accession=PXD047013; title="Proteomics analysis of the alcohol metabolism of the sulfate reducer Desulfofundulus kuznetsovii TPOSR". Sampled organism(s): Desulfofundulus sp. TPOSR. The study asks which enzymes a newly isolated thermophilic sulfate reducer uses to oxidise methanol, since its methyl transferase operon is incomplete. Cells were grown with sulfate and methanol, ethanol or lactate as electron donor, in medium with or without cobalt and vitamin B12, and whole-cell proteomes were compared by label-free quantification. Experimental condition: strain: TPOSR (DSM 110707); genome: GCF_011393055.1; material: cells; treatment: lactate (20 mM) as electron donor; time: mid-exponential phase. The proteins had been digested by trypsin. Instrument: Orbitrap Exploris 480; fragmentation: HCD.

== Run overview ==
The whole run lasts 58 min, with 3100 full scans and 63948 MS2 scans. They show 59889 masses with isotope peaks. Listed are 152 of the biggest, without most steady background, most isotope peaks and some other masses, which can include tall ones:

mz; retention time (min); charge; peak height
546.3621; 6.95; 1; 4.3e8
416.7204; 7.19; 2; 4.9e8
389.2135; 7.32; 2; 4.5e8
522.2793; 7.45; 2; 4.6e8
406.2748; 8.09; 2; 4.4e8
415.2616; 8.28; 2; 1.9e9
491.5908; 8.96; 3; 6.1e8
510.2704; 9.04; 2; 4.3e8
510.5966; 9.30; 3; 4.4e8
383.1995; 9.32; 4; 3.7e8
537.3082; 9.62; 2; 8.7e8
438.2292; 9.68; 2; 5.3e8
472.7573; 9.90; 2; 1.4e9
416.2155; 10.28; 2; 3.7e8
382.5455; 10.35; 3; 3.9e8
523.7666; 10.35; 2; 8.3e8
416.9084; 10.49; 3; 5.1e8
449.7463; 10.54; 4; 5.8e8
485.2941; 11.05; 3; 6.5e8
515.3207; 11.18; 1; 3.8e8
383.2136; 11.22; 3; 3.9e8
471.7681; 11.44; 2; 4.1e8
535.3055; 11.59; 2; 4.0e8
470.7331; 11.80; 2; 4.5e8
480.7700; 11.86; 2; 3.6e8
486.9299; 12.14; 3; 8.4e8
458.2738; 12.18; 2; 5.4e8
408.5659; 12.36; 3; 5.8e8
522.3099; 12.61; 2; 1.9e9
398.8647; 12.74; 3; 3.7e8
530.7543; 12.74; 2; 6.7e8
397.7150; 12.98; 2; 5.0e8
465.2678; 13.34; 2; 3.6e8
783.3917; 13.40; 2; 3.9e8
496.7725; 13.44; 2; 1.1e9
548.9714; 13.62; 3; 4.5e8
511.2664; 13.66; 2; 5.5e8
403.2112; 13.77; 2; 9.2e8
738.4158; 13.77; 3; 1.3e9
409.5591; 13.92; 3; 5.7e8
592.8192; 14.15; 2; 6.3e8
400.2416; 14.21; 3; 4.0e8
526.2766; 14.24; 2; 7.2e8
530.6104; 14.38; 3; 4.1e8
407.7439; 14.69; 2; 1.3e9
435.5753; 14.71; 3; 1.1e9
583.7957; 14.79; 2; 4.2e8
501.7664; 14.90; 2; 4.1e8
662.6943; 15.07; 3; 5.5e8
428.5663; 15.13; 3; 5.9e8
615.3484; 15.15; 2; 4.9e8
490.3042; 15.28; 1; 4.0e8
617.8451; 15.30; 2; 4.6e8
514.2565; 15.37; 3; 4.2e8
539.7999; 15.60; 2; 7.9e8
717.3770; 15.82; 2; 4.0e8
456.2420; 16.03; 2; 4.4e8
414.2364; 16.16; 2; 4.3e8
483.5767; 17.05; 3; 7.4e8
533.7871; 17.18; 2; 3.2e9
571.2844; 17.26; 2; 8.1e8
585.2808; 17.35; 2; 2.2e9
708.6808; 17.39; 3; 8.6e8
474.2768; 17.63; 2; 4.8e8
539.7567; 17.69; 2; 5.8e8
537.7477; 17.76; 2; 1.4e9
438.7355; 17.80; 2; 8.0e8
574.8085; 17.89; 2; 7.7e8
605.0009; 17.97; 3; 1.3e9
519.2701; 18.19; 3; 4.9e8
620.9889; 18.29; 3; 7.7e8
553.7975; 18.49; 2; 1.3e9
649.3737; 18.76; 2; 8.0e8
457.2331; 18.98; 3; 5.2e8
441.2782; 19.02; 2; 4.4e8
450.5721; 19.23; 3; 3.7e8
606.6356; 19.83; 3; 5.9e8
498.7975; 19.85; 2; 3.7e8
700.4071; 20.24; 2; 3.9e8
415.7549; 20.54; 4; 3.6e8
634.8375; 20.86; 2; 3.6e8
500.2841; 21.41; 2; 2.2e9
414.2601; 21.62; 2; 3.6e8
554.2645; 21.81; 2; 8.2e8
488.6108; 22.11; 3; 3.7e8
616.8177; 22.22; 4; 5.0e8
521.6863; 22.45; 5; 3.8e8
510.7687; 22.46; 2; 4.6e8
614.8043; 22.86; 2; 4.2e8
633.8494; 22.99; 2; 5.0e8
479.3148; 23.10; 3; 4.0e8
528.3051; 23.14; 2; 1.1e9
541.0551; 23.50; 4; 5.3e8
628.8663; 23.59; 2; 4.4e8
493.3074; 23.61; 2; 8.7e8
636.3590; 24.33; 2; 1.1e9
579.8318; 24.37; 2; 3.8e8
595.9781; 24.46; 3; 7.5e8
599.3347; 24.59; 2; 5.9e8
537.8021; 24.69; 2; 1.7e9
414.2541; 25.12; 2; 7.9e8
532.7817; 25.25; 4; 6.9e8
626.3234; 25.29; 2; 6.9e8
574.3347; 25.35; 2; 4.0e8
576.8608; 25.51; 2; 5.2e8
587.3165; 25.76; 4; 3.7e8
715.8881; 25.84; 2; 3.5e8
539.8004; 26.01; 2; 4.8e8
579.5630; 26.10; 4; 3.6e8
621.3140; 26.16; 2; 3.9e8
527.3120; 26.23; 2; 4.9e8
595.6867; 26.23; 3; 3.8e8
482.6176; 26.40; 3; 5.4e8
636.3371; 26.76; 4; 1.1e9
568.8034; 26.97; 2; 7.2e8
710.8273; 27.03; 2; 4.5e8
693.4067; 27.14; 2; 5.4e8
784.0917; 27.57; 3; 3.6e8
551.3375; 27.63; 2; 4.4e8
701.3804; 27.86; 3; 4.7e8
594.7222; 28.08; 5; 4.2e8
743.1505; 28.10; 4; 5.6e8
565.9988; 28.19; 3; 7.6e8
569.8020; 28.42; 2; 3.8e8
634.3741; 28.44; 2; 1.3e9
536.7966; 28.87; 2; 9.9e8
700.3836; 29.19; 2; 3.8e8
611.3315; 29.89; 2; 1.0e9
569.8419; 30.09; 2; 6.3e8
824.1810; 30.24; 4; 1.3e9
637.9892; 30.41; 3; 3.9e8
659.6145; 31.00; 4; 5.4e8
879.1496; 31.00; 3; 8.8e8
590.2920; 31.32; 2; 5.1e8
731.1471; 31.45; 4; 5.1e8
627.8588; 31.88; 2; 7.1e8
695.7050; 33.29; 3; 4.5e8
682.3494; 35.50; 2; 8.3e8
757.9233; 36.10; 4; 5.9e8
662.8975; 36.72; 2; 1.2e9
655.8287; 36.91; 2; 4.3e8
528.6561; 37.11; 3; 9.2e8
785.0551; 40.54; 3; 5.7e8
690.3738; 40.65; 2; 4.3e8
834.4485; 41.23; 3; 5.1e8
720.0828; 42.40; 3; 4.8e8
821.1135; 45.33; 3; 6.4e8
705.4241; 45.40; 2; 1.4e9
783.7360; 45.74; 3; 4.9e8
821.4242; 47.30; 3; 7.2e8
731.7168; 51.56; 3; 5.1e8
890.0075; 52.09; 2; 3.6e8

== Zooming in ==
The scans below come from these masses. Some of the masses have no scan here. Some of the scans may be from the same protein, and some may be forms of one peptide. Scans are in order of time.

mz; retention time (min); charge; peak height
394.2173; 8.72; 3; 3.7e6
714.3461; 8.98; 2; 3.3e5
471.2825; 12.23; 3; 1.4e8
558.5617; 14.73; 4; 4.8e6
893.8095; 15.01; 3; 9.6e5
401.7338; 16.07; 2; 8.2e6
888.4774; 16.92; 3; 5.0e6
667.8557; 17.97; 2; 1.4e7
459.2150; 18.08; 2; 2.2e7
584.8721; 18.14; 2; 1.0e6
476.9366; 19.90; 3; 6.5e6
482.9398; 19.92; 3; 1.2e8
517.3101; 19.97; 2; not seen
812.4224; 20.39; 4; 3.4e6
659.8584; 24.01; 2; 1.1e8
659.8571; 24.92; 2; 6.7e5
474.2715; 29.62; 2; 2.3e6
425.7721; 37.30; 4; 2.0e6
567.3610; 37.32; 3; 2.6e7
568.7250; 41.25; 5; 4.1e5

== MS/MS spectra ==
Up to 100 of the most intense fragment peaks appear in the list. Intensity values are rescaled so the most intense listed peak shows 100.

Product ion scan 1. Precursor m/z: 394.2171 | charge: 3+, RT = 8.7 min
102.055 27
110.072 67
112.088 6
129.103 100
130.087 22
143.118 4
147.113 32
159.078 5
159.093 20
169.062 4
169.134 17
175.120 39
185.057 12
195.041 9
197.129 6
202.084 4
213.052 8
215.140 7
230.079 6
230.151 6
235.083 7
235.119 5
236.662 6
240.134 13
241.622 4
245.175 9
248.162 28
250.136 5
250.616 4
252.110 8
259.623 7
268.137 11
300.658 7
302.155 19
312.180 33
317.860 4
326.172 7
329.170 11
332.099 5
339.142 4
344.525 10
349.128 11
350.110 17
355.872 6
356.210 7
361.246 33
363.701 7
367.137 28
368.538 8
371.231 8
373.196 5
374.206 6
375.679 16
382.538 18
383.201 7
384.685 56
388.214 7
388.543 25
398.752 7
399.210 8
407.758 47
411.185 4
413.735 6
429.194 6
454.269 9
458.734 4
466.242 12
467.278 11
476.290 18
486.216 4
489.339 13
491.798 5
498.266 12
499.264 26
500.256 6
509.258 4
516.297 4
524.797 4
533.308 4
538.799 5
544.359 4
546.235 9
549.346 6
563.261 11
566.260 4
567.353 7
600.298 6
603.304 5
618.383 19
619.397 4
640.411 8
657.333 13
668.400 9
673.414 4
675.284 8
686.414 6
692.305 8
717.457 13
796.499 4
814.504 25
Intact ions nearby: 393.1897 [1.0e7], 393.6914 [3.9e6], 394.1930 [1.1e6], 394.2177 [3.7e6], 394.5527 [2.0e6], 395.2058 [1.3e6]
Sequences that fit: {"DNHPVEKLTK": "almost certain"}
Source protein: NADH-quinone oxidoreductase subunit B (nuoB, A0A1M6KVK7, Desulfofundulus thermosubterraneus)
Fragment matches: 102.055 E immonium | 110.072 H immonium | 129.103 y1-H2O | 130.087 y1-NH3 | 147.113 y1 | 169.134 internal-PV-CO | 197.129 internal-PV | 202.084 a2 | 213.052 b2-NH3 | 215.140 internal-LT | 230.079 b2 | 230.151 y2-H2O | 235.119 internal-HP | 236.662 y4-NH3++ | 245.175 y4++ | 248.162 y2 | 252.110 internal-NH | 317.860 y8+++ | 326.172 internal-PVE | 339.142 a3 | 349.128 b3-H2O | 350.110 b3-NH3 | 355.872 y9+++ | 356.210 y9+++ iso1 | 361.246 y3 | 367.137 b3 | 371.231 internal-EKL | 388.214 precursor-H2O+++ | 388.543 precursor-NH3+++ | 398.752 y7-H2O++ | 407.758 y7++ | 454.269 internal-PVEK | 458.734 b8-NH3++ | 467.278 y8-H2O++ | 476.290 y8++ | 489.339 y4 | 509.258 b9-NH3++ | 524.797 y9-NH3++ | 533.308 y9++ | 546.235 b5-NH3 | 563.261 b5 | 567.353 internal-PVEKL | 618.383 y5 | 668.400 internal-PVEKLT | 675.284 b6-NH3 | 692.305 b6 | 717.457 y6 | 796.499 y7-H2O | 814.504 y7

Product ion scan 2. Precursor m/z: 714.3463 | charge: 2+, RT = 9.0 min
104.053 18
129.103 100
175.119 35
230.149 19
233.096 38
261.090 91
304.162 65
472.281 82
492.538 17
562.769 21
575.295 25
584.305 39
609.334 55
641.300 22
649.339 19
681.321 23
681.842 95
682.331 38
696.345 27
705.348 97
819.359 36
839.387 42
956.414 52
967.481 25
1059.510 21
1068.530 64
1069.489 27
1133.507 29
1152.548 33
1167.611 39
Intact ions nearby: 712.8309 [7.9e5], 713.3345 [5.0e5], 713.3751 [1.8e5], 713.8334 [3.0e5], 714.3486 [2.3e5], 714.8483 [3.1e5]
Sequences that fit: {"MEVTKDN[Deamidated]HPVEK": "almost certain"}
Source protein: NADH-quinone oxidoreductase subunit B (nuoB, A0A1M6KVK7, Desulfofundulus thermosubterraneus)
Fragment matches: 104.053 M immonium | 129.103 y1-H2O | 230.149 internal-TK | 233.096 a2 | 261.090 b2 | 472.281 y4 | 575.295 y10-H2O++ | 584.305 y10++ | 609.334 y5 | 641.300 b11++ | 705.348 precursor-H2O++ | 819.359 b7 | 839.387 y7 | 956.414 b8 | 967.481 y8 | 1068.530 y9 | 1152.548 b10 | 1167.611 y10

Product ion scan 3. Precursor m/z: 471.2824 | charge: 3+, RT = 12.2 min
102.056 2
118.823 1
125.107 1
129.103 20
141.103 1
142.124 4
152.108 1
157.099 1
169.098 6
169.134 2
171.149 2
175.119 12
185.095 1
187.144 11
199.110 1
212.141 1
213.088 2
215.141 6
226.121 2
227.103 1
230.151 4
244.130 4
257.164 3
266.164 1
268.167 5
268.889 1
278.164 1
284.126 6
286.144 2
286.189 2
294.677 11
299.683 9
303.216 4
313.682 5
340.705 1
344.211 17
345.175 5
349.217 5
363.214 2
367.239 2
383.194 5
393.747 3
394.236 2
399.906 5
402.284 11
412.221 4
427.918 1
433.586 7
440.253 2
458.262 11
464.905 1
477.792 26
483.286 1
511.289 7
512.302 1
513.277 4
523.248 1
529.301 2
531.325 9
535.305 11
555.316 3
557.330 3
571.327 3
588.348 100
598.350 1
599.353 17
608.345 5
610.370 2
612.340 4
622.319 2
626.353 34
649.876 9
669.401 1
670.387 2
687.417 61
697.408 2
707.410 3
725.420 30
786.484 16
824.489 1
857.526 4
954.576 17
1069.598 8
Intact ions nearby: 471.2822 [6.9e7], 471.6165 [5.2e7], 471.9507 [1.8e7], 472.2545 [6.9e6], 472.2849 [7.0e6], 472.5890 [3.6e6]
Sequences that fit: {"LTKDPAVVGEVKR": "almost certain"}
Source protein: NADH-quinone oxidoreductase subunit B (nuoB, A0A1M6KVK7, Desulfofundulus thermosubterraneus)
Fragment matches: 102.056 E immonium | 129.103 internal-VG-CO | 141.103 internal-PA-CO | 152.108 y2++ | 157.099 internal-VG | 169.098 internal-PA | 175.119 y1 | 187.144 a2 | 212.141 internal-TK-H2O | 213.088 internal-DP | 215.141 b2 | 230.151 internal-TK | 244.130 internal-KD | 257.164 y4-H2O++ | 266.164 y4++ | 268.167 internal-PAV | 278.164 b5++ | 284.126 internal-DPA | 286.189 y2-NH3 | 294.677 y5++ | 303.216 y2 | 313.682 b6++ | 344.211 y6++ | 345.175 internal-TKD | 363.214 b7++ | 383.194 internal-DPAV | 393.747 y7++ | 399.906 y11+++ | 402.284 y3 | 412.221 internal-KDPA | 433.586 y12+++ | 440.253 b4-H2O | 458.262 b4 | 477.792 y9++ | 531.325 y4 | 535.305 y10++ | 555.316 b5 | 571.327 y5-NH3 | 588.348 y5 | 599.353 y11++ | 608.345 b6-H2O | 626.353 b6 | 649.876 y12++ | 669.401 y6-H2O | 670.387 y6-NH3 | 687.417 y6 | 707.410 b7-H2O | 725.420 b7 | 786.484 y7 | 824.489 b8 | 857.526 y8 | 954.576 y9 | 1069.598 y10

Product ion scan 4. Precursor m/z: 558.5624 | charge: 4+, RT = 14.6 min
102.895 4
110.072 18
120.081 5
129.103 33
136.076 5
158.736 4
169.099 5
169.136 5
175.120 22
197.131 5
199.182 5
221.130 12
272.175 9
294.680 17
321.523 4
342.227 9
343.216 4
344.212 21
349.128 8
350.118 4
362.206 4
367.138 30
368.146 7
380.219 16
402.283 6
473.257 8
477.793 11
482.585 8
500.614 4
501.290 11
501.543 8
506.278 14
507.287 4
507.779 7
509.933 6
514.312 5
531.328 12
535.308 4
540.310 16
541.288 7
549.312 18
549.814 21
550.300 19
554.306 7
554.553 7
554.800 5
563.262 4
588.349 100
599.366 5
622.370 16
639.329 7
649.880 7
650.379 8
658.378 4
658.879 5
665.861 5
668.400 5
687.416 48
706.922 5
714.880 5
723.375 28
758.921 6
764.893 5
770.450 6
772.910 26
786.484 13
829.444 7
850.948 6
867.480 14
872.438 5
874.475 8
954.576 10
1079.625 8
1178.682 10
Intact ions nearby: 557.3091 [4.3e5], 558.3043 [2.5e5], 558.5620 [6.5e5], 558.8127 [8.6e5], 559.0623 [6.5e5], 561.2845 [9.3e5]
Relative to scan 3, the neutral mass is about 819.40 Da heavier. Shared peaks include scan 3's y5++, y6, y6++, y7, y9, y9++, y10++ and y12++. Shifted by that mass, divided by the ion's charge: scan 3's b6++ to 723.375 (b13++ here), b7++ to 772.910 (b14++ here).
Sequences that fit: {"DNHPVEKLTKDPAVVGEVKR": "almost certain"}
Source protein: NADH-quinone oxidoreductase subunit B (nuoB, A0A1M6KVK7, Desulfofundulus thermosubterraneus)
Fragment matches: 110.072 H immonium | 169.099 internal-PA | 169.136 internal-PV-CO | 175.120 y1 | 197.131 internal-PV | 294.680 y5++ | 344.212 y6++ | 349.128 b3-H2O | 367.138 b3 | 402.283 y3 | 477.793 y9++ | 482.585 b13+++ | 501.290 y18++++ | 501.543 y18++++ iso1 | 531.328 y4 | 535.308 y10++ | 554.306 precursor-NH3++++ | 554.553 precursor-NH3++++ iso1 | 554.800 precursor-NH3++++ iso2 | 563.262 b5 | 588.349 y5 | 622.370 y17+++ | 639.329 b11++ | 649.880 y12++ | 650.379 y12++ iso1 | 668.400 internal-PVEKLT | 687.416 y6 | 723.375 b13++ | 772.910 b14++ | 786.484 y7 | 850.948 b16++ | 954.576 y9

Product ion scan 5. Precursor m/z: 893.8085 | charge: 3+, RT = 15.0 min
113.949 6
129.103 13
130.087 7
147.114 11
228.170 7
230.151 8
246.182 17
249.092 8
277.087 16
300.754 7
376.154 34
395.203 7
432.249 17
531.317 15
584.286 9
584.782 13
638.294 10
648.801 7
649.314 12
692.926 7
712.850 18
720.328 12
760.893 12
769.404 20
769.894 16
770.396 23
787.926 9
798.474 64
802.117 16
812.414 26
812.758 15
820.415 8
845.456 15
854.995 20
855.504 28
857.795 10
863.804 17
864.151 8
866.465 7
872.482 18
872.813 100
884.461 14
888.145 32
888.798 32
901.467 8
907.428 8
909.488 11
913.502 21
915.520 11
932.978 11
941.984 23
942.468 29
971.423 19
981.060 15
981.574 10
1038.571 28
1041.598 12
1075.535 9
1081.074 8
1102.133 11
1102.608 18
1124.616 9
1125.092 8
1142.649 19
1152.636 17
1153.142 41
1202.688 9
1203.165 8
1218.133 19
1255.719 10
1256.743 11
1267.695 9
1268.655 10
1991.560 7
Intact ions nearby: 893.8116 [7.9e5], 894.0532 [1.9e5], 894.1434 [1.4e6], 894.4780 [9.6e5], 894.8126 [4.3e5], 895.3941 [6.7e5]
Sequences that fit: {"M[Oxidation]EVTKDNHPVEKLTKDPAVVGEVK": "almost certain"}
Source protein: NADH-quinone oxidoreductase subunit B (nuoB, A0A1M6KVK7, Desulfofundulus thermosubterraneus)
Fragment matches: 129.103 y1-H2O | 130.087 y1-NH3 | 147.114 y1 | 228.170 y2-H2O | 246.182 y2 | 249.092 a2 | 277.087 b2 | 376.154 b3 | 432.249 y4 | 531.317 y5 | 584.286 b10++ | 648.801 b11++ | 712.850 b12++ | 720.328 b6 | 798.474 y8 | 854.995 y16++ | 855.504 y16++ iso1 | 872.482 precursor-CH4SO+++ | 888.145 precursor-NH3+++ | 907.428 b8-CH4SO | 913.502 y9 | 971.423 b8 | 1041.598 y10 | 1142.649 y11 | 1152.636 y21++ | 1153.142 y21++ iso1 | 1255.719 y12

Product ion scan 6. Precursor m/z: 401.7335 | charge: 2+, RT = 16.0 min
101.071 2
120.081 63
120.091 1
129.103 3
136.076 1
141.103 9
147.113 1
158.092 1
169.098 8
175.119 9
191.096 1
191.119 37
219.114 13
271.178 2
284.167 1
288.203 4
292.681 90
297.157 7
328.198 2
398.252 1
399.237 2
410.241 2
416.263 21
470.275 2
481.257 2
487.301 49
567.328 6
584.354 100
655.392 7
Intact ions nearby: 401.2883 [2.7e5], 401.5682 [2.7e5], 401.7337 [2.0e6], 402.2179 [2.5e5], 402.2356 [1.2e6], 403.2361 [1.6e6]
Sequences that fit: {"FAPAQIR": "almost certain"}
Source protein: Agmatinase (SAMN02745219_03049, A0A1M6L4I3, Desulfofundulus thermosubterraneus)
Fragment matches: 101.071 Q immonium | 120.081 F immonium | 141.103 internal-AP-CO | 158.092 y1-NH3 | 169.098 internal-AP | 175.119 y1 | 191.119 a2 | 219.114 b2 | 271.178 y2-NH3 | 284.167 y5-NH3++ | 288.203 y2 | 292.681 y5++ | 297.157 internal-PAQ | 328.198 y6++ | 398.252 y3-H2O | 399.237 y3-NH3 | 410.241 internal-PAQI | 416.263 y3 | 470.275 y4-NH3 | 487.301 y4 | 567.328 y5-NH3 | 584.354 y5 | 655.392 y6

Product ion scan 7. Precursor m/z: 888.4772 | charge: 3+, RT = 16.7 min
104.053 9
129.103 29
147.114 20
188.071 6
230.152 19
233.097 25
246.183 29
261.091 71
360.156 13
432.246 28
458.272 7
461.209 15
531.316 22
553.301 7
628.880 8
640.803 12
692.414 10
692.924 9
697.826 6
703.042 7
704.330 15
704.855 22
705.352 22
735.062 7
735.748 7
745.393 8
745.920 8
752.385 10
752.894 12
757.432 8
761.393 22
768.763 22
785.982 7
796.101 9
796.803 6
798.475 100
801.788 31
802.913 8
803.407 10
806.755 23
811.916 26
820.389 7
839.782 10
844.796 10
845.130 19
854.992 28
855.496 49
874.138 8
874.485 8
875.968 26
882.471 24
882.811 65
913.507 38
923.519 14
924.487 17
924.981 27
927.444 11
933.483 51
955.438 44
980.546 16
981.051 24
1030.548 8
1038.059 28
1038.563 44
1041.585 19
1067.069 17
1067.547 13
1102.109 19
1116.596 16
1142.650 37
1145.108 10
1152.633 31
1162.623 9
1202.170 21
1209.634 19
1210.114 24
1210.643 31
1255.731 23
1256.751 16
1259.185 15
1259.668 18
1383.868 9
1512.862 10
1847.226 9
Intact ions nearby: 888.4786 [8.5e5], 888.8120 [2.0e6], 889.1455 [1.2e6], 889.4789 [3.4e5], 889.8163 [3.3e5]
Against scan 5, this peptide measures about 15.99 Da lighter. Shared peaks include that scan's y5, y8, y9, y10, y11, y12, y16++ and y21++. Shifted by that mass, divided by the ion's charge: that scan's b2 to 261.091, b3 to 360.156, b6 to 704.330, b8 to 955.438, b11++ to 640.803.
Sequences that fit: {"MEVTKDNHPVEKLTKDPAVVGEVK": "almost certain"}
Source protein: NADH-quinone oxidoreductase subunit B (nuoB, A0A1M6KVK7, Desulfofundulus thermosubterraneus)
Fragment matches: 104.053 M immonium | 129.103 y1-H2O | 147.114 y1 | 230.152 internal-TK | 233.097 a2 | 246.183 y2 | 261.091 b2 | 360.156 b3 | 432.246 y4 | 461.209 b4 | 531.316 y5 | 553.301 internal-PAVVGE | 640.803 b11++ | 692.414 y13++ | 704.330 b6 | 704.855 b12++ | 705.352 b12++ iso1 | 752.385 b13-H2O++ | 761.393 b13++ | 768.763 y21+++ | 798.475 y8 | 801.788 y22+++ | 802.913 b14-H2O++ | 803.407 b14-NH3++ | 811.916 b14++ | 844.796 y23+++ | 845.130 y23+++ iso1 | 854.992 y16++ | 855.496 y16++ iso1 | 875.968 b15++ | 882.471 precursor-H2O+++ | 882.811 precursor-NH3+++ | 913.507 y9 | 923.519 y17++ | 924.487 b16-H2O++ | 924.981 b16-H2O++ iso1 | 927.444 a8 | 933.483 b16++ | 955.438 b8 | 980.546 y18++ | 981.051 y18++ iso1 | 1038.059 y19++ | 1038.563 y19++ iso1 | 1041.585 y10 | 1067.069 b19++ | 1102.109 y20++ | 1116.596 b20++ | 1142.650 y11 | 1145.108 b21++ | 1152.633 y21++ | 1202.170 y22++ | 1209.634 b22++ | 1255.731 y12 | 1512.862 y14

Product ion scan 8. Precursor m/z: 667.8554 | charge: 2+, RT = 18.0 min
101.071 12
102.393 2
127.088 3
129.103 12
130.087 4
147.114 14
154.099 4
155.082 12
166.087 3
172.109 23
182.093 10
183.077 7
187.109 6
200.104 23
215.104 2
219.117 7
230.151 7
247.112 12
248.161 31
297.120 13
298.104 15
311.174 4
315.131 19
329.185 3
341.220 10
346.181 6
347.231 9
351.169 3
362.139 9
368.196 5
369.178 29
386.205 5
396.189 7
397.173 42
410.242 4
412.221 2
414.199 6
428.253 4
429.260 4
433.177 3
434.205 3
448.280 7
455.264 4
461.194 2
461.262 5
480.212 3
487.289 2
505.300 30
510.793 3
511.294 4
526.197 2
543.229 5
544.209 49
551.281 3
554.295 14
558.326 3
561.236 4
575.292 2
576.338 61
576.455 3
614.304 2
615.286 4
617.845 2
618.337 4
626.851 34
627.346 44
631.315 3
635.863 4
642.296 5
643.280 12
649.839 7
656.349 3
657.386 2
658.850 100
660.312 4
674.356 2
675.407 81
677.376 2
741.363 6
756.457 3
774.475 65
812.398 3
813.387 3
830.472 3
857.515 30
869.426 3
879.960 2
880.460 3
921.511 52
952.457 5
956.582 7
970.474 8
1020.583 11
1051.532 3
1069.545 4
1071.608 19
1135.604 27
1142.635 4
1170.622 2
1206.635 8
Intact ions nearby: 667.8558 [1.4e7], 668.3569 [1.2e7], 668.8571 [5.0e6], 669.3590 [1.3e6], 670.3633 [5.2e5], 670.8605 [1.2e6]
Sequences that fit: {"QADVM[Oxidation]VVAGTVTK": "almost certain"}
Source protein: a variant or close relative of NADH-quinone oxidoreductase subunit B (nuoB, A0A1M6KVK7, Desulfofundulus thermosubterraneus)
Fragment matches: 101.071 a1 | 129.103 y1-H2O | 130.087 y1-NH3 | 147.114 y1 | 172.109 a2 | 182.093 b2-H2O | 183.077 b2-NH3 | 187.109 internal-DV-CO | 200.104 b2 | 215.104 internal-DV | 219.117 internal-VM[Oxidation]-CO | 230.151 y2-H2O | 247.112 internal-VM[Oxidation] | 248.161 y2 | 297.120 b3-H2O | 298.104 b3-NH3 | 315.131 b3 | 329.185 internal-VAGT | 346.181 internal-VM[Oxidation]V | 347.231 y3 | 362.139 internal-DVM[Oxidation] | 386.205 a4 | 396.189 b4-H2O | 397.173 b4-NH3 | 414.199 b4 | 429.260 y9-CH4SO++ | 433.177 internal-ADVM[Oxidation] | 448.280 y4 | 461.262 y9++ | 487.289 y5-H2O | 505.300 y5 | 510.793 y10++ | 543.229 b5-H2O | 544.209 b5-NH3 | 558.326 y6-H2O | 561.236 b5 | 576.338 y6 | 642.296 b6-H2O | 643.280 b6-NH3 | 658.850 precursor-H2O++ | 675.407 y7 | 741.363 b7-H2O | 774.475 y8 | 812.398 b8-H2O | 813.387 b8-NH3 | 857.515 y9-CH4SO | 869.426 b9-H2O | 921.511 y9 | 956.582 y10-CH4SO | 970.474 b10-H2O | 1020.583 y10 | 1069.545 b11-H2O | 1071.608 y11-CH4SO | 1135.604 y11 | 1206.635 y12

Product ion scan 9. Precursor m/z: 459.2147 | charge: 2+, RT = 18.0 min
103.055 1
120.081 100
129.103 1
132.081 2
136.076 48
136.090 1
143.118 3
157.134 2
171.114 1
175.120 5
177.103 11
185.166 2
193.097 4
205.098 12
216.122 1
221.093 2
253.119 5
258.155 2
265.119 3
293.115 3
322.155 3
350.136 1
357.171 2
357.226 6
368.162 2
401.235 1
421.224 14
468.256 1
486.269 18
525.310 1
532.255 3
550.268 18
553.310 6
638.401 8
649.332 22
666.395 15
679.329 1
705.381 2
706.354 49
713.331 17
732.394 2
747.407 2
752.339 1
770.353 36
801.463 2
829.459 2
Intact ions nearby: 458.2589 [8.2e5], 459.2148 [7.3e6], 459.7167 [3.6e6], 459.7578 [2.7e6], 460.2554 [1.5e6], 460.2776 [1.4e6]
Sequences that fit: {"FGYEVM[Oxidation]R": "almost certain"}
Source protein: NADH-quinone oxidoreductase subunit B (nuoB, A0A1M6KVK7, Desulfofundulus thermosubterraneus)
Fragment matches: 120.081 F immonium | 136.076 Y immonium | 175.120 y1 | 177.103 a2 | 193.097 internal-GY-CO | 205.098 b2 | 221.093 internal-GY | 258.155 y2-CH4SO | 265.119 internal-YE-CO | 293.115 internal-YE | 322.155 y2 | 350.136 internal-GYE | 357.171 y5++ | 357.226 y3-CH4SO | 368.162 b3 | 421.224 y3 | 486.269 y4-CH4SO | 532.255 y4-H2O | 550.268 y4 | 649.332 y5-CH4SO | 706.354 y6-CH4SO | 713.331 y5 | 752.339 y6-H2O | 770.353 y6

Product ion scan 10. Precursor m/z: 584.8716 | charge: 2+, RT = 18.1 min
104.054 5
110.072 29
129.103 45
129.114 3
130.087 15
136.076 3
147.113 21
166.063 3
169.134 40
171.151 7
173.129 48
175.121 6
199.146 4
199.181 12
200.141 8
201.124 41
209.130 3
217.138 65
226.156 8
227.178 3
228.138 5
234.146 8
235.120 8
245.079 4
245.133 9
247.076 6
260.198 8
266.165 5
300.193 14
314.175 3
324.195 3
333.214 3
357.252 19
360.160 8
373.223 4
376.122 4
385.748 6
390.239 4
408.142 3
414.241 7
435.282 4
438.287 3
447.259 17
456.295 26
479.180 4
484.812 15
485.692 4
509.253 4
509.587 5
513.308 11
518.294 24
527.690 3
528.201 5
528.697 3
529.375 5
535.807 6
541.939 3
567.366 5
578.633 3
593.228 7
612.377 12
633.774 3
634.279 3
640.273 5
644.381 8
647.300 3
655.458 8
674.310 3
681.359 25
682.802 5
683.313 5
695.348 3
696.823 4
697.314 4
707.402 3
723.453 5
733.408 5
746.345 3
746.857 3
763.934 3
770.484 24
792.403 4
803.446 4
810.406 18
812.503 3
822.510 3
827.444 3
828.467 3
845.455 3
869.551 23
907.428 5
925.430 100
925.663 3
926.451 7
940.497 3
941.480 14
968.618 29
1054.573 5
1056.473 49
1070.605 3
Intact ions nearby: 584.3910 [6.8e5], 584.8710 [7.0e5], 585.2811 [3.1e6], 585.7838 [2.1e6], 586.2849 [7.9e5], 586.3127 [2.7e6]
Sequences that fit: {"TVVVDAKVPLK": "almost certain"}
Source protein: DNA recombination protein RmuC (SAMN02745219_02356, A0A1M6IJX5, Desulfofundulus thermosubterraneus)
Fragment matches: 129.103 y1-H2O | 130.087 y1-NH3 | 147.113 y1 | 173.129 a2 | 201.124 b2 | 260.198 y2 | 300.193 b3 | 314.175 internal-VVD | 357.252 y3 | 385.748 y7++ | 435.282 y8++ | 484.812 y9++ | 655.458 y6 | 770.484 y7 | 812.503 b8 | 869.551 y8 | 968.618 y9
Probable co-eluting peptide: IMDEYAGGVSK (2+), giving 234.146 y2 | 245.133 b2 | 333.214 y3 | 360.160 b3 | 390.239 y4 | 447.259 y5 | 518.294 y6 | 681.359 y7 | 810.406 y8 | 925.430 y9 | 1056.473 y10

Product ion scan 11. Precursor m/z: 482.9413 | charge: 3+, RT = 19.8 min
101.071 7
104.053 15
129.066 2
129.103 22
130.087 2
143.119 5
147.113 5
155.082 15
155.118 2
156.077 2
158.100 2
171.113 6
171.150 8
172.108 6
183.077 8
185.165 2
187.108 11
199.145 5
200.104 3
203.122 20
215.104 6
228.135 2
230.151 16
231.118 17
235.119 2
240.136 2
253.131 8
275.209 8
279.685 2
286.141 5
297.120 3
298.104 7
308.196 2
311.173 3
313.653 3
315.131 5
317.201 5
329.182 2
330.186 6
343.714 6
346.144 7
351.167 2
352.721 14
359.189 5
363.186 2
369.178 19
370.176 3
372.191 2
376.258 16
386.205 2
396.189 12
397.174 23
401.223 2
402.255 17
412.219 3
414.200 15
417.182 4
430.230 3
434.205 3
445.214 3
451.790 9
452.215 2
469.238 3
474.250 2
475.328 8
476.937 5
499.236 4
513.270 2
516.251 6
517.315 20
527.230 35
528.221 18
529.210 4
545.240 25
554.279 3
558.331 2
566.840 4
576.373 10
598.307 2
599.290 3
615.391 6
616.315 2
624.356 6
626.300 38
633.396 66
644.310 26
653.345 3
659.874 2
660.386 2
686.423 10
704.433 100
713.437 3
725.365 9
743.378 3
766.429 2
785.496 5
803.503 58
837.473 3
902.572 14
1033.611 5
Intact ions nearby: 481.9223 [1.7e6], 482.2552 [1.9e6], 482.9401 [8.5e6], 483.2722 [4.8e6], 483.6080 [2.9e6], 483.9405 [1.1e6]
Compared with scan 8, the neutral mass is about 112.11 Da heavier. Recurring here: that scan's b2, b3, b4 and y1. Shifted by that mass, divided by the ion's charge: that scan's y9 to 1033.611 (y10 here), y9++ to 517.315 (y10++ here), y10++ to 566.840 (y11++ here).
Sequences that fit: {"QADVMVVAGTVTKK": "almost certain"}
Source protein: a variant or close relative of NADH-quinone oxidoreductase subunit B (nuoB, A0A1M6KVK7, Desulfofundulus thermosubterraneus)
Fragment matches: 101.071 a1 | 104.053 M immonium | 129.066 internal-AG | 129.103 y1-H2O | 130.087 y1-NH3 | 143.119 internal-VA-CO | 147.113 y1 | 171.113 internal-VA | 171.150 internal-VV-CO | 172.108 a2 | 183.077 b2-NH3 | 187.108 internal-DV-CO | 199.145 internal-VV | 200.104 b2 | 203.122 internal-VM-CO | 215.104 internal-DV | 228.135 internal-VAG | 230.151 internal-TK | 231.118 internal-VM | 275.209 y2 | 279.685 y5-H2O++ | 286.141 internal-ADV | 297.120 b3-H2O | 298.104 b3-NH3 | 308.196 y6-H2O++ | 315.131 b3 | 317.201 y6++ | 329.182 internal-VAGT | 330.186 internal-VMV | 343.714 y7-H2O++ | 346.144 internal-DVM | 352.721 y7++ | 376.258 y3 | 386.205 a4 | 396.189 b4-H2O | 397.174 b4-NH3 | 401.223 internal-MVVA | 402.255 y8++ | 414.200 b4 | 417.182 internal-ADVM | 445.214 internal-DVMV | 451.790 y9++ | 475.328 y4 | 476.937 precursor-H2O+++ | 517.315 y10++ | 527.230 b5-H2O | 545.240 b5 | 558.331 y11-NH3++ | 566.840 y11++ | 576.373 y5 | 615.391 y6-H2O | 616.315 a6 | 624.356 y12++ | 626.300 b6-H2O | 633.396 y6 | 644.310 b6 | 659.874 y13++ | 686.423 y7-H2O | 704.433 y7 | 725.365 b7-H2O | 743.378 b7 | 785.496 y8-H2O | 803.503 y8 | 902.572 y9 | 1033.611 y10

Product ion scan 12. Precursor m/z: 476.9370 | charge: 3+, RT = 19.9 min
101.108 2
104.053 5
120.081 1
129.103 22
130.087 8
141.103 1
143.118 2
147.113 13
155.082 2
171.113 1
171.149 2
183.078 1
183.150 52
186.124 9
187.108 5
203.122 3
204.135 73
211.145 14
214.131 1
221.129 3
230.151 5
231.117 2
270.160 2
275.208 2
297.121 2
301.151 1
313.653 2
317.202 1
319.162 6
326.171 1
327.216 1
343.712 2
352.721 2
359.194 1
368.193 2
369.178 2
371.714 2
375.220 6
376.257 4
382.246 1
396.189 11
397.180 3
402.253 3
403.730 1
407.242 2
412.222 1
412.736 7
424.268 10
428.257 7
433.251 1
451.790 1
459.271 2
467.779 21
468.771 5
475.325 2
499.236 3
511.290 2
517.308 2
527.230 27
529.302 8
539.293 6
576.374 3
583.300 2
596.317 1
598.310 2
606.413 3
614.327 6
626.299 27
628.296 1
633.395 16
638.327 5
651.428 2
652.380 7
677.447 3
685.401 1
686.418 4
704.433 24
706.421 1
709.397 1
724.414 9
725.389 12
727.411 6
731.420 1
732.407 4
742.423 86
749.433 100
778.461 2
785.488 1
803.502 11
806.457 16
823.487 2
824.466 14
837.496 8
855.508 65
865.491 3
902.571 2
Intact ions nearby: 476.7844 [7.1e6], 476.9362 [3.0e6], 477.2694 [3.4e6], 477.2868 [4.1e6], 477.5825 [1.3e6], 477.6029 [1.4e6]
Compared with scan 11, this peptide measures about 18.01 Da lighter. The peaks in common include scan 11's y6++, y7, y7++, y8, y8++, y9, y9++ and y10++. Moved by the same mass: that scan's b3 to 297.121, b4 to 396.189, b5 to 527.230, b6 to 626.299.
Sequences that fit: {"QAD[Dehydrated]VMVVAGTVTKK": "highly likely"}
Source protein: a variant or close relative of NADH-quinone oxidoreductase subunit B (nuoB, A0A1M6KVK7, Desulfofundulus thermosubterraneus)
Fragment matches: 101.108 K immonium | 104.053 M immonium | 129.103 y1-H2O | 130.087 y1-NH3 | 147.113 y1 | 183.078 b2-NH3 | 275.208 y2 | 297.121 b3 | 317.202 y6++ | 343.712 y7-H2O++ | 352.721 y7++ | 359.194 internal-GTVT | 368.193 a4 | 376.257 y3 | 396.189 b4 | 402.253 y8++ | 451.790 y9++ | 475.325 y4 | 499.236 a5 | 517.308 y10++ | 527.230 b5 | 576.374 y5 | 626.299 b6 | 633.395 y6 | 686.418 y7-H2O | 704.433 y7 | 785.488 y8-H2O | 803.502 y8 | 902.571 y9

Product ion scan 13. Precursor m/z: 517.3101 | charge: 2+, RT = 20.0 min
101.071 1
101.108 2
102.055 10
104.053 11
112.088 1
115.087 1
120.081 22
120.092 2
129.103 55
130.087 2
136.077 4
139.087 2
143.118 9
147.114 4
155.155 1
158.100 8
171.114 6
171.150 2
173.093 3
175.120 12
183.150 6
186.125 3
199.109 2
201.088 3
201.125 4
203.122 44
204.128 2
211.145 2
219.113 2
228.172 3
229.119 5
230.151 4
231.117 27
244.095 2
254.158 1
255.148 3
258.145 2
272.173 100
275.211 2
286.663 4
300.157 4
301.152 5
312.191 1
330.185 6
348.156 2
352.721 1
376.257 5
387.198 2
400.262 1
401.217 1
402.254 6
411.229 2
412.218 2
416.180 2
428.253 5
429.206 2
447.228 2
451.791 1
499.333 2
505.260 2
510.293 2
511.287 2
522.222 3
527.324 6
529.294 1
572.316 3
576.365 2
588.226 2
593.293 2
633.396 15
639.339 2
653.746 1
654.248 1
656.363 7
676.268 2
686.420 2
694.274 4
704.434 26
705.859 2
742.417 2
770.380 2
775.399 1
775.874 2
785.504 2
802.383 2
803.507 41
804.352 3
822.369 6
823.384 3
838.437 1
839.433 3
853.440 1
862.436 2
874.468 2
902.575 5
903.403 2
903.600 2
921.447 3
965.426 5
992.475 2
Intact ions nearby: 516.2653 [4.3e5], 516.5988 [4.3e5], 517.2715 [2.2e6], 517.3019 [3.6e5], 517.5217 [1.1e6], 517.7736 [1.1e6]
Relative to scan 11, the neutral mass is about 413.20 Da lighter. The peaks in common include scan 11's y5, y6, y7, y7++, y8, y8++, y9 and y9++. Shifted by that mass: that scan's b6 to 231.117 (b2 here), b7 to 330.185 (b3 here).
Sequences that fit: {"MVVAGTVTKK": "almost certain"}
Source protein: a variant or close relative of NADH-quinone oxidoreductase subunit B (nuoB, A0A1M6KVK7, Desulfofundulus thermosubterraneus)
Fragment matches: 101.108 K immonium | 104.053 M immonium | 129.103 y1-H2O | 130.087 y1-NH3 | 147.114 y1 | 203.122 a2 | 204.128 a2 iso1 | 231.117 b2 | 258.145 internal-GTV | 275.211 y2 | 330.185 b3 | 352.721 y7++ | 376.257 y3 | 401.217 b4 | 402.254 y8++ | 451.791 y9++ | 576.365 y5 | 633.396 y6 | 686.420 y7-H2O | 704.434 y7 | 785.504 y8-H2O | 803.507 y8 | 902.575 y9

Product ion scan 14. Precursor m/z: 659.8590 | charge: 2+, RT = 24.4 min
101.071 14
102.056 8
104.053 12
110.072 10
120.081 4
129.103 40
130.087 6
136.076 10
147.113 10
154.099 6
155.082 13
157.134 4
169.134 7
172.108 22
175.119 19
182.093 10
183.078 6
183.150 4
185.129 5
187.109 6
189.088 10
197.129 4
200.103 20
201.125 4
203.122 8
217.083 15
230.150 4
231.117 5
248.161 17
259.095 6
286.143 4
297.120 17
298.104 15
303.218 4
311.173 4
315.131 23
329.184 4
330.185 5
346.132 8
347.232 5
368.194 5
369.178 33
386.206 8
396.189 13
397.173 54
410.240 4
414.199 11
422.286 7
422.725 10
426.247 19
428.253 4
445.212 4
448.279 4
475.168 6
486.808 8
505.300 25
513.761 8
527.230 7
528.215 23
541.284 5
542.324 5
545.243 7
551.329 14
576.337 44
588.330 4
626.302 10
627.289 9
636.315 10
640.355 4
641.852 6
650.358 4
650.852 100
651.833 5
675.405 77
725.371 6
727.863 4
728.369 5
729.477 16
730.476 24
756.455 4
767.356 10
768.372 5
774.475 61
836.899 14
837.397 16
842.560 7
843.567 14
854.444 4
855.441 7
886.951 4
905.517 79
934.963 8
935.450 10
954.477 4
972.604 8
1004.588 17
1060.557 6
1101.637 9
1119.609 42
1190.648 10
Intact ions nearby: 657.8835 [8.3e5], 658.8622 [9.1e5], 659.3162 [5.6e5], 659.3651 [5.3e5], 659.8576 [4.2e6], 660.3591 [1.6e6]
Against scan 8, this peptide measures about 15.99 Da lighter. Shared peaks include that scan's y1, y2, y3, y4, y5, y6, y7 and y8. Moved by the same mass: that scan's b5 to 545.243, y9 to 905.517, y10 to 1004.588, y11 to 1119.609, y12 to 1190.648.
Sequences that fit: {"QADVMVVAGTVTK": "almost certain"}
Source protein: a variant or close relative of NADH-quinone oxidoreductase subunit B (nuoB, A0A1M6KVK7, Desulfofundulus thermosubterraneus)
Fragment matches: 101.071 a1 | 104.053 M immonium | 129.103 y1-H2O | 130.087 y1-NH3 | 147.113 y1 | 172.108 a2 | 182.093 b2-H2O | 183.078 b2-NH3 | 200.103 b2 | 201.125 internal-TV | 203.122 internal-VM-CO | 230.150 y2-H2O | 231.117 internal-VM | 248.161 y2 | 286.143 internal-ADV | 297.120 b3-H2O | 298.104 b3-NH3 | 315.131 b3 | 329.184 internal-VAGT | 330.185 internal-VMV | 347.232 y3 | 386.206 a4 | 396.189 b4-H2O | 397.173 b4-NH3 | 414.199 b4 | 445.212 internal-DVMV | 448.279 y4 | 505.300 y5 | 527.230 b5-H2O | 528.215 b5-NH3 | 545.243 b5 | 576.337 y6 | 626.302 b6-H2O | 627.289 b6-NH3 | 650.852 precursor-H2O++ | 675.405 y7 | 725.371 b7-H2O | 774.475 y8 | 905.517 y9 | 954.477 b10-H2O | 1004.588 y10 | 1119.609 y11 | 1190.648 y12

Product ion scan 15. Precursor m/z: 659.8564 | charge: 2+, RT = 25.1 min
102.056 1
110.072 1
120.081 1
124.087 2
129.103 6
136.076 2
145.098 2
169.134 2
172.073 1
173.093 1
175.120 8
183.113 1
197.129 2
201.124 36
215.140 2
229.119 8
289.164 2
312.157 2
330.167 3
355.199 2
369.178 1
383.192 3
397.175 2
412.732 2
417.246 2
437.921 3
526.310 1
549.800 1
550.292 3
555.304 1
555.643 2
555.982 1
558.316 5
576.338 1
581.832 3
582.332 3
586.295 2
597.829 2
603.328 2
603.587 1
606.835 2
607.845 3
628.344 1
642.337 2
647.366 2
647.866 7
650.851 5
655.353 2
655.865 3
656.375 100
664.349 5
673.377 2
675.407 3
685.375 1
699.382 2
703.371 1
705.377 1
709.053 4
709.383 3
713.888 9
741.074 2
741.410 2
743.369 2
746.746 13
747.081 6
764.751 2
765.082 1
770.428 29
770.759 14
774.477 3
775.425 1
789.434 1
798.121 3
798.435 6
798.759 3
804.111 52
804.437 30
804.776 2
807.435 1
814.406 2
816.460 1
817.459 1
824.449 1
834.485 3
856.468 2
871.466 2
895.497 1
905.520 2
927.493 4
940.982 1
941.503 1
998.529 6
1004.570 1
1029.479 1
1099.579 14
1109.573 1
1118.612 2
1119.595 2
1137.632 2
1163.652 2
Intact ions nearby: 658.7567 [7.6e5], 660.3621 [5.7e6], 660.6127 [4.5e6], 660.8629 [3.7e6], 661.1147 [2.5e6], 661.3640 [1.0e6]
Same precursor as scan 14. The peaks in common include scan 14's y6, y7, y8, y9, y10 and y11.
Sequences that fit: {"QADVMVVAGTVTK": "highly likely"}
Source protein: a variant or close relative of NADH-quinone oxidoreductase subunit B (nuoB, A0A1M6KVK7, Desulfofundulus thermosubterraneus)
Fragment matches: 129.103 y1-H2O | 397.175 b4-NH3 | 558.316 y6-H2O | 576.338 y6 | 650.851 precursor-H2O++ | 675.407 y7 | 743.369 b7 | 774.477 y8 | 814.406 b8 | 905.520 y9 | 1004.570 y10 | 1119.595 y11

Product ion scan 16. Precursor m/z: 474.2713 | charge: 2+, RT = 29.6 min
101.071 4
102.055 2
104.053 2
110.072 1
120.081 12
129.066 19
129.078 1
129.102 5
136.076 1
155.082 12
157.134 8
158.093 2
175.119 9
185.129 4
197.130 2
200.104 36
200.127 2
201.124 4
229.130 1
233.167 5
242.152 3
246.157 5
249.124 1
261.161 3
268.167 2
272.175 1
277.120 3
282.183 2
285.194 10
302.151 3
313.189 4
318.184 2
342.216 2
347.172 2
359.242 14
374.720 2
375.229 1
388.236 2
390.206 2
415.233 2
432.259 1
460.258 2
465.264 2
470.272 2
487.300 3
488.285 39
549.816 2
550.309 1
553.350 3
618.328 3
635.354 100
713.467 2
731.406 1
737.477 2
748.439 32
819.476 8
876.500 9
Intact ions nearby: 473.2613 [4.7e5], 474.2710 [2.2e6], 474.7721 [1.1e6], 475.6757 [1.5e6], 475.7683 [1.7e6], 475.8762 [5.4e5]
Sequences that fit: {"QAFIELAR": "almost certain"}
Source protein: DNA recombination protein RmuC (SAMN02745219_02356, A0A1M6IJX5, Desulfofundulus thermosubterraneus)
Fragment matches: 101.071 a1 | 102.055 E immonium | 120.081 F immonium | 157.134 internal-LA-CO | 158.093 y1-NH3 | 175.119 y1 | 185.129 internal-LA | 200.104 b2 | 229.130 y2-NH3 | 233.167 internal-FI-CO | 246.157 y2 | 261.161 internal-FI | 342.216 y3-NH3 | 347.172 b3 | 359.242 y3 | 374.720 y6++ | 390.206 internal-FIE | 432.259 a4 | 460.258 b4 | 465.264 precursor-H2O++ | 470.272 y4-H2O | 488.285 y4 | 731.406 y6-NH3 | 748.439 y6 | 819.476 y7

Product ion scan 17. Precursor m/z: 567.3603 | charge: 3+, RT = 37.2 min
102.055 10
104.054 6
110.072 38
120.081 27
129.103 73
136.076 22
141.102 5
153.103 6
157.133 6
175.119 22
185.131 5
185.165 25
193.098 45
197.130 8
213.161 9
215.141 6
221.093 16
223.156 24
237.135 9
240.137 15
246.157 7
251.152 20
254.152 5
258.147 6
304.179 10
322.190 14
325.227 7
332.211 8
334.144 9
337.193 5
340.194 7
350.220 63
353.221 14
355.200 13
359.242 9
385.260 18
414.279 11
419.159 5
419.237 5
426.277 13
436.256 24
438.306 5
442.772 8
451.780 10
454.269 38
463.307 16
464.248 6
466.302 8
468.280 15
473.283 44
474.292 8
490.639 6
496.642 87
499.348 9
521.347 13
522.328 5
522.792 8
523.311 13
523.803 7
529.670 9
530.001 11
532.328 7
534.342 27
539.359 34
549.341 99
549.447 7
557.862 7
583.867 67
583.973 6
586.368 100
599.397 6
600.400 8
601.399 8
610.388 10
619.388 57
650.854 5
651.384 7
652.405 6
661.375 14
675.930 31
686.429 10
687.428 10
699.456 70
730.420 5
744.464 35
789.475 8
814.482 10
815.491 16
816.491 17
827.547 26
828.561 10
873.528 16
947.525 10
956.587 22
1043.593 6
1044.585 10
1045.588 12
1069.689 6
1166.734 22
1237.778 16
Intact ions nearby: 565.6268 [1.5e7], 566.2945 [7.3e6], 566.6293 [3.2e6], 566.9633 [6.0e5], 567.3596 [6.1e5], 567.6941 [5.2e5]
Sequences that fit: {"LVHIAPLEKLLNIAR": "almost certain"}
Source protein: NADH-quinone oxidoreductase subunit B (nuoB, A0A1M6KVK7, Desulfofundulus thermosubterraneus)
Fragment matches: 102.055 E immonium | 110.072 H immonium | 157.133 internal-IA-CO | 175.119 y1 | 185.131 internal-IA | 185.165 a2 | 213.161 b2 | 223.156 internal-HI-CO | 237.135 internal-VH | 240.137 internal-EK-H2O | 246.157 y2 | 251.152 internal-HI | 258.147 internal-EK | 322.190 internal-HIA | 332.211 b3-H2O | 350.220 b3 | 359.242 y3 | 414.279 y7++ | 463.307 b4 | 473.283 y4 | 496.642 y13+++ | 534.342 b5 | 549.341 b10-NH3++ | 557.862 b10++ | 583.867 y10++ | 586.368 y5 | 610.388 y11-H2O++ | 619.388 y11++ | 675.930 y12++ | 699.456 y6 | 744.464 b7 | 827.547 y7 | 873.528 b8 | 956.587 y8 | 1069.689 y9 | 1166.734 y10 | 1237.778 y11

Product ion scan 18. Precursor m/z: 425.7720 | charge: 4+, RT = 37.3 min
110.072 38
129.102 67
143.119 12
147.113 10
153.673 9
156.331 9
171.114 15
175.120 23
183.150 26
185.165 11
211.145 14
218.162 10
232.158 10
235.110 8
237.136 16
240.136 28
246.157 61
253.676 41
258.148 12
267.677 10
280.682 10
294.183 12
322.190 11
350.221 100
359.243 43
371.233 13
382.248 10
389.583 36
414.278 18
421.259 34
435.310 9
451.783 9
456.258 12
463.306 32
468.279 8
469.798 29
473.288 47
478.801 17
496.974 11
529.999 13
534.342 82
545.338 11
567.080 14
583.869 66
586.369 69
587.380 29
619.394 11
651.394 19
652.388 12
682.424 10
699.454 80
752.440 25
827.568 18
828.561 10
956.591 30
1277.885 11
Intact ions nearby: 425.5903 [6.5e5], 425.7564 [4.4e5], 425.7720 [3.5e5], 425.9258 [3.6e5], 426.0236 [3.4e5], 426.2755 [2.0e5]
The same neutral mass as scan 17, at another charge and at about the same time. The peaks in common include scan 17's y3, y4, y5, y6, y7++, y8, y10++ and y11++.
Sequences that fit: {"LVHIAPLEKLLNIAR": "almost certain"}
Source protein: NADH-quinone oxidoreductase subunit B (nuoB, A0A1M6KVK7, Desulfofundulus thermosubterraneus)
Fragment matches: 110.072 H immonium | 175.120 y1 | 183.150 internal-PL-CO | 185.165 a2 | 211.145 internal-PL | 232.158 b4++ | 237.136 internal-VH | 240.136 internal-EK-H2O | 246.157 y2 | 258.148 internal-EK | 267.677 b5++ | 322.190 internal-HIA | 350.221 b3 | 359.243 y3 | 371.233 internal-LEK | 389.583 y10+++ | 414.278 y7++ | 421.259 internal-VHIA | 435.310 a4 | 456.258 y4-NH3 | 463.306 b4 | 469.798 y8-H2O++ | 473.288 y4 | 478.801 y8++ | 534.342 b5 | 583.869 y10++ | 586.369 y5 | 619.394 y11++ | 682.424 y6-NH3 | 699.454 y6 | 956.591 y8

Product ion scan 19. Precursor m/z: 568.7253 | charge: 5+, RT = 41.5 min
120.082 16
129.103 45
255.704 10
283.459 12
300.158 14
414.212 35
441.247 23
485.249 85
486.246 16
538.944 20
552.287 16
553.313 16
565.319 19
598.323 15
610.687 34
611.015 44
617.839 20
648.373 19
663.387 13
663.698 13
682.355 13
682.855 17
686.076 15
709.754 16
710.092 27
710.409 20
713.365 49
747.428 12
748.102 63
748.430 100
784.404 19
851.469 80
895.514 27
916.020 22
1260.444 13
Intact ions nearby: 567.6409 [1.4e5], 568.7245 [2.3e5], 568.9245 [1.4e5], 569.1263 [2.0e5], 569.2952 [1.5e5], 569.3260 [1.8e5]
Sequences that fit: {"RQEAIDALIKPLKEELARYEAQVR": "highly likely"}
Source protein: DNA recombination protein RmuC (SAMN02745219_02356, A0A1M6IJX5, Desulfofundulus thermosubterraneus)
Fragment matches: 300.158 internal-AID | 414.212 b3 | 485.249 b4 | 553.313 y9++ | 565.319 precursor-NH3^5 | 598.323 b5 | 610.687 y15+++ | 617.839 y10++ | 648.373 y16+++ | 682.355 y11++ | 682.855 y11++ iso1 | 686.076 y17+++ | 709.754 y18+++ | 710.092 y18+++ iso1 | 710.409 internal-PLKEEL | 713.365 b6 | 748.102 y19+++ | 748.430 y19+++ iso1 | 784.404 b7 | 851.469 y14++ | 916.020 b16-NH3++

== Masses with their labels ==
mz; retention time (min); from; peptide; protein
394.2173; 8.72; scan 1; DNHPVEKLTK; nuoB
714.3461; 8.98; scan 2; MEVTKDN[Deamidated]HPVEK; nuoB
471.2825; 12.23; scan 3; LTKDPAVVGEVKR; nuoB
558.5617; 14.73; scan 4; DNHPVEKLTKDPAVVGEVKR; nuoB
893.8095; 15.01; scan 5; M[Oxidation]EVTKDNHPVEKLTKDPAVVGEVK; nuoB
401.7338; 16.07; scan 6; FAPAQIR; Agmatinase (A0A1M6L4I3)
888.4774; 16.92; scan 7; MEVTKDNHPVEKLTKDPAVVGEVK; nuoB
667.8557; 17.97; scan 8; QADVM[Oxidation]VVAGTVTK; a variant or close relative of nuoB
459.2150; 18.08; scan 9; FGYEVM[Oxidation]R; nuoB
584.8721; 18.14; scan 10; TVVVDAKVPLK; DNA recombination protein RmuC (A0A1M6IJX5)
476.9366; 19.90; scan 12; QAD[Dehydrated]VMVVAGTVTKK; a variant or close relative of nuoB
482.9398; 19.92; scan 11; QADVMVVAGTVTKK; a variant or close relative of nuoB
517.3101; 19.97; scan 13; MVVAGTVTKK; a variant or close relative of nuoB
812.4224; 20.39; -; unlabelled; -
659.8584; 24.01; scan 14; QADVMVVAGTVTK; a variant or close relative of nuoB
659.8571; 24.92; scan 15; QADVMVVAGTVTK; a variant or close relative of nuoB
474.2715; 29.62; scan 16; QAFIELAR; DNA recombination protein RmuC (A0A1M6IJX5)
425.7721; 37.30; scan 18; LVHIAPLEKLLNIAR; nuoB
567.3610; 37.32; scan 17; LVHIAPLEKLLNIAR; nuoB
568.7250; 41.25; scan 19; RQEAIDALIKPLKEELARYEAQVR; DNA recombination protein RmuC (A0A1M6IJX5)

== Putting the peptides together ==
- Scans 1, 2, 3, 4, 5, 7, 8, 9, 11, 12, 13, 14, 15, 17 and 18: 10 peptides of NADH-quinone oxidoreductase subunit B (nuoB, A0A1M6KVK7, Desulfofundulus thermosubterraneus) or of its close relatives.
- Scans 10, 16 and 19: 3 peptides of DNA recombination protein RmuC (SAMN02745219_02356, A0A1M6IJX5, Desulfofundulus thermosubterraneus). These scans cover residues 120-127, 144-167 and 260-270 of its 458 residues.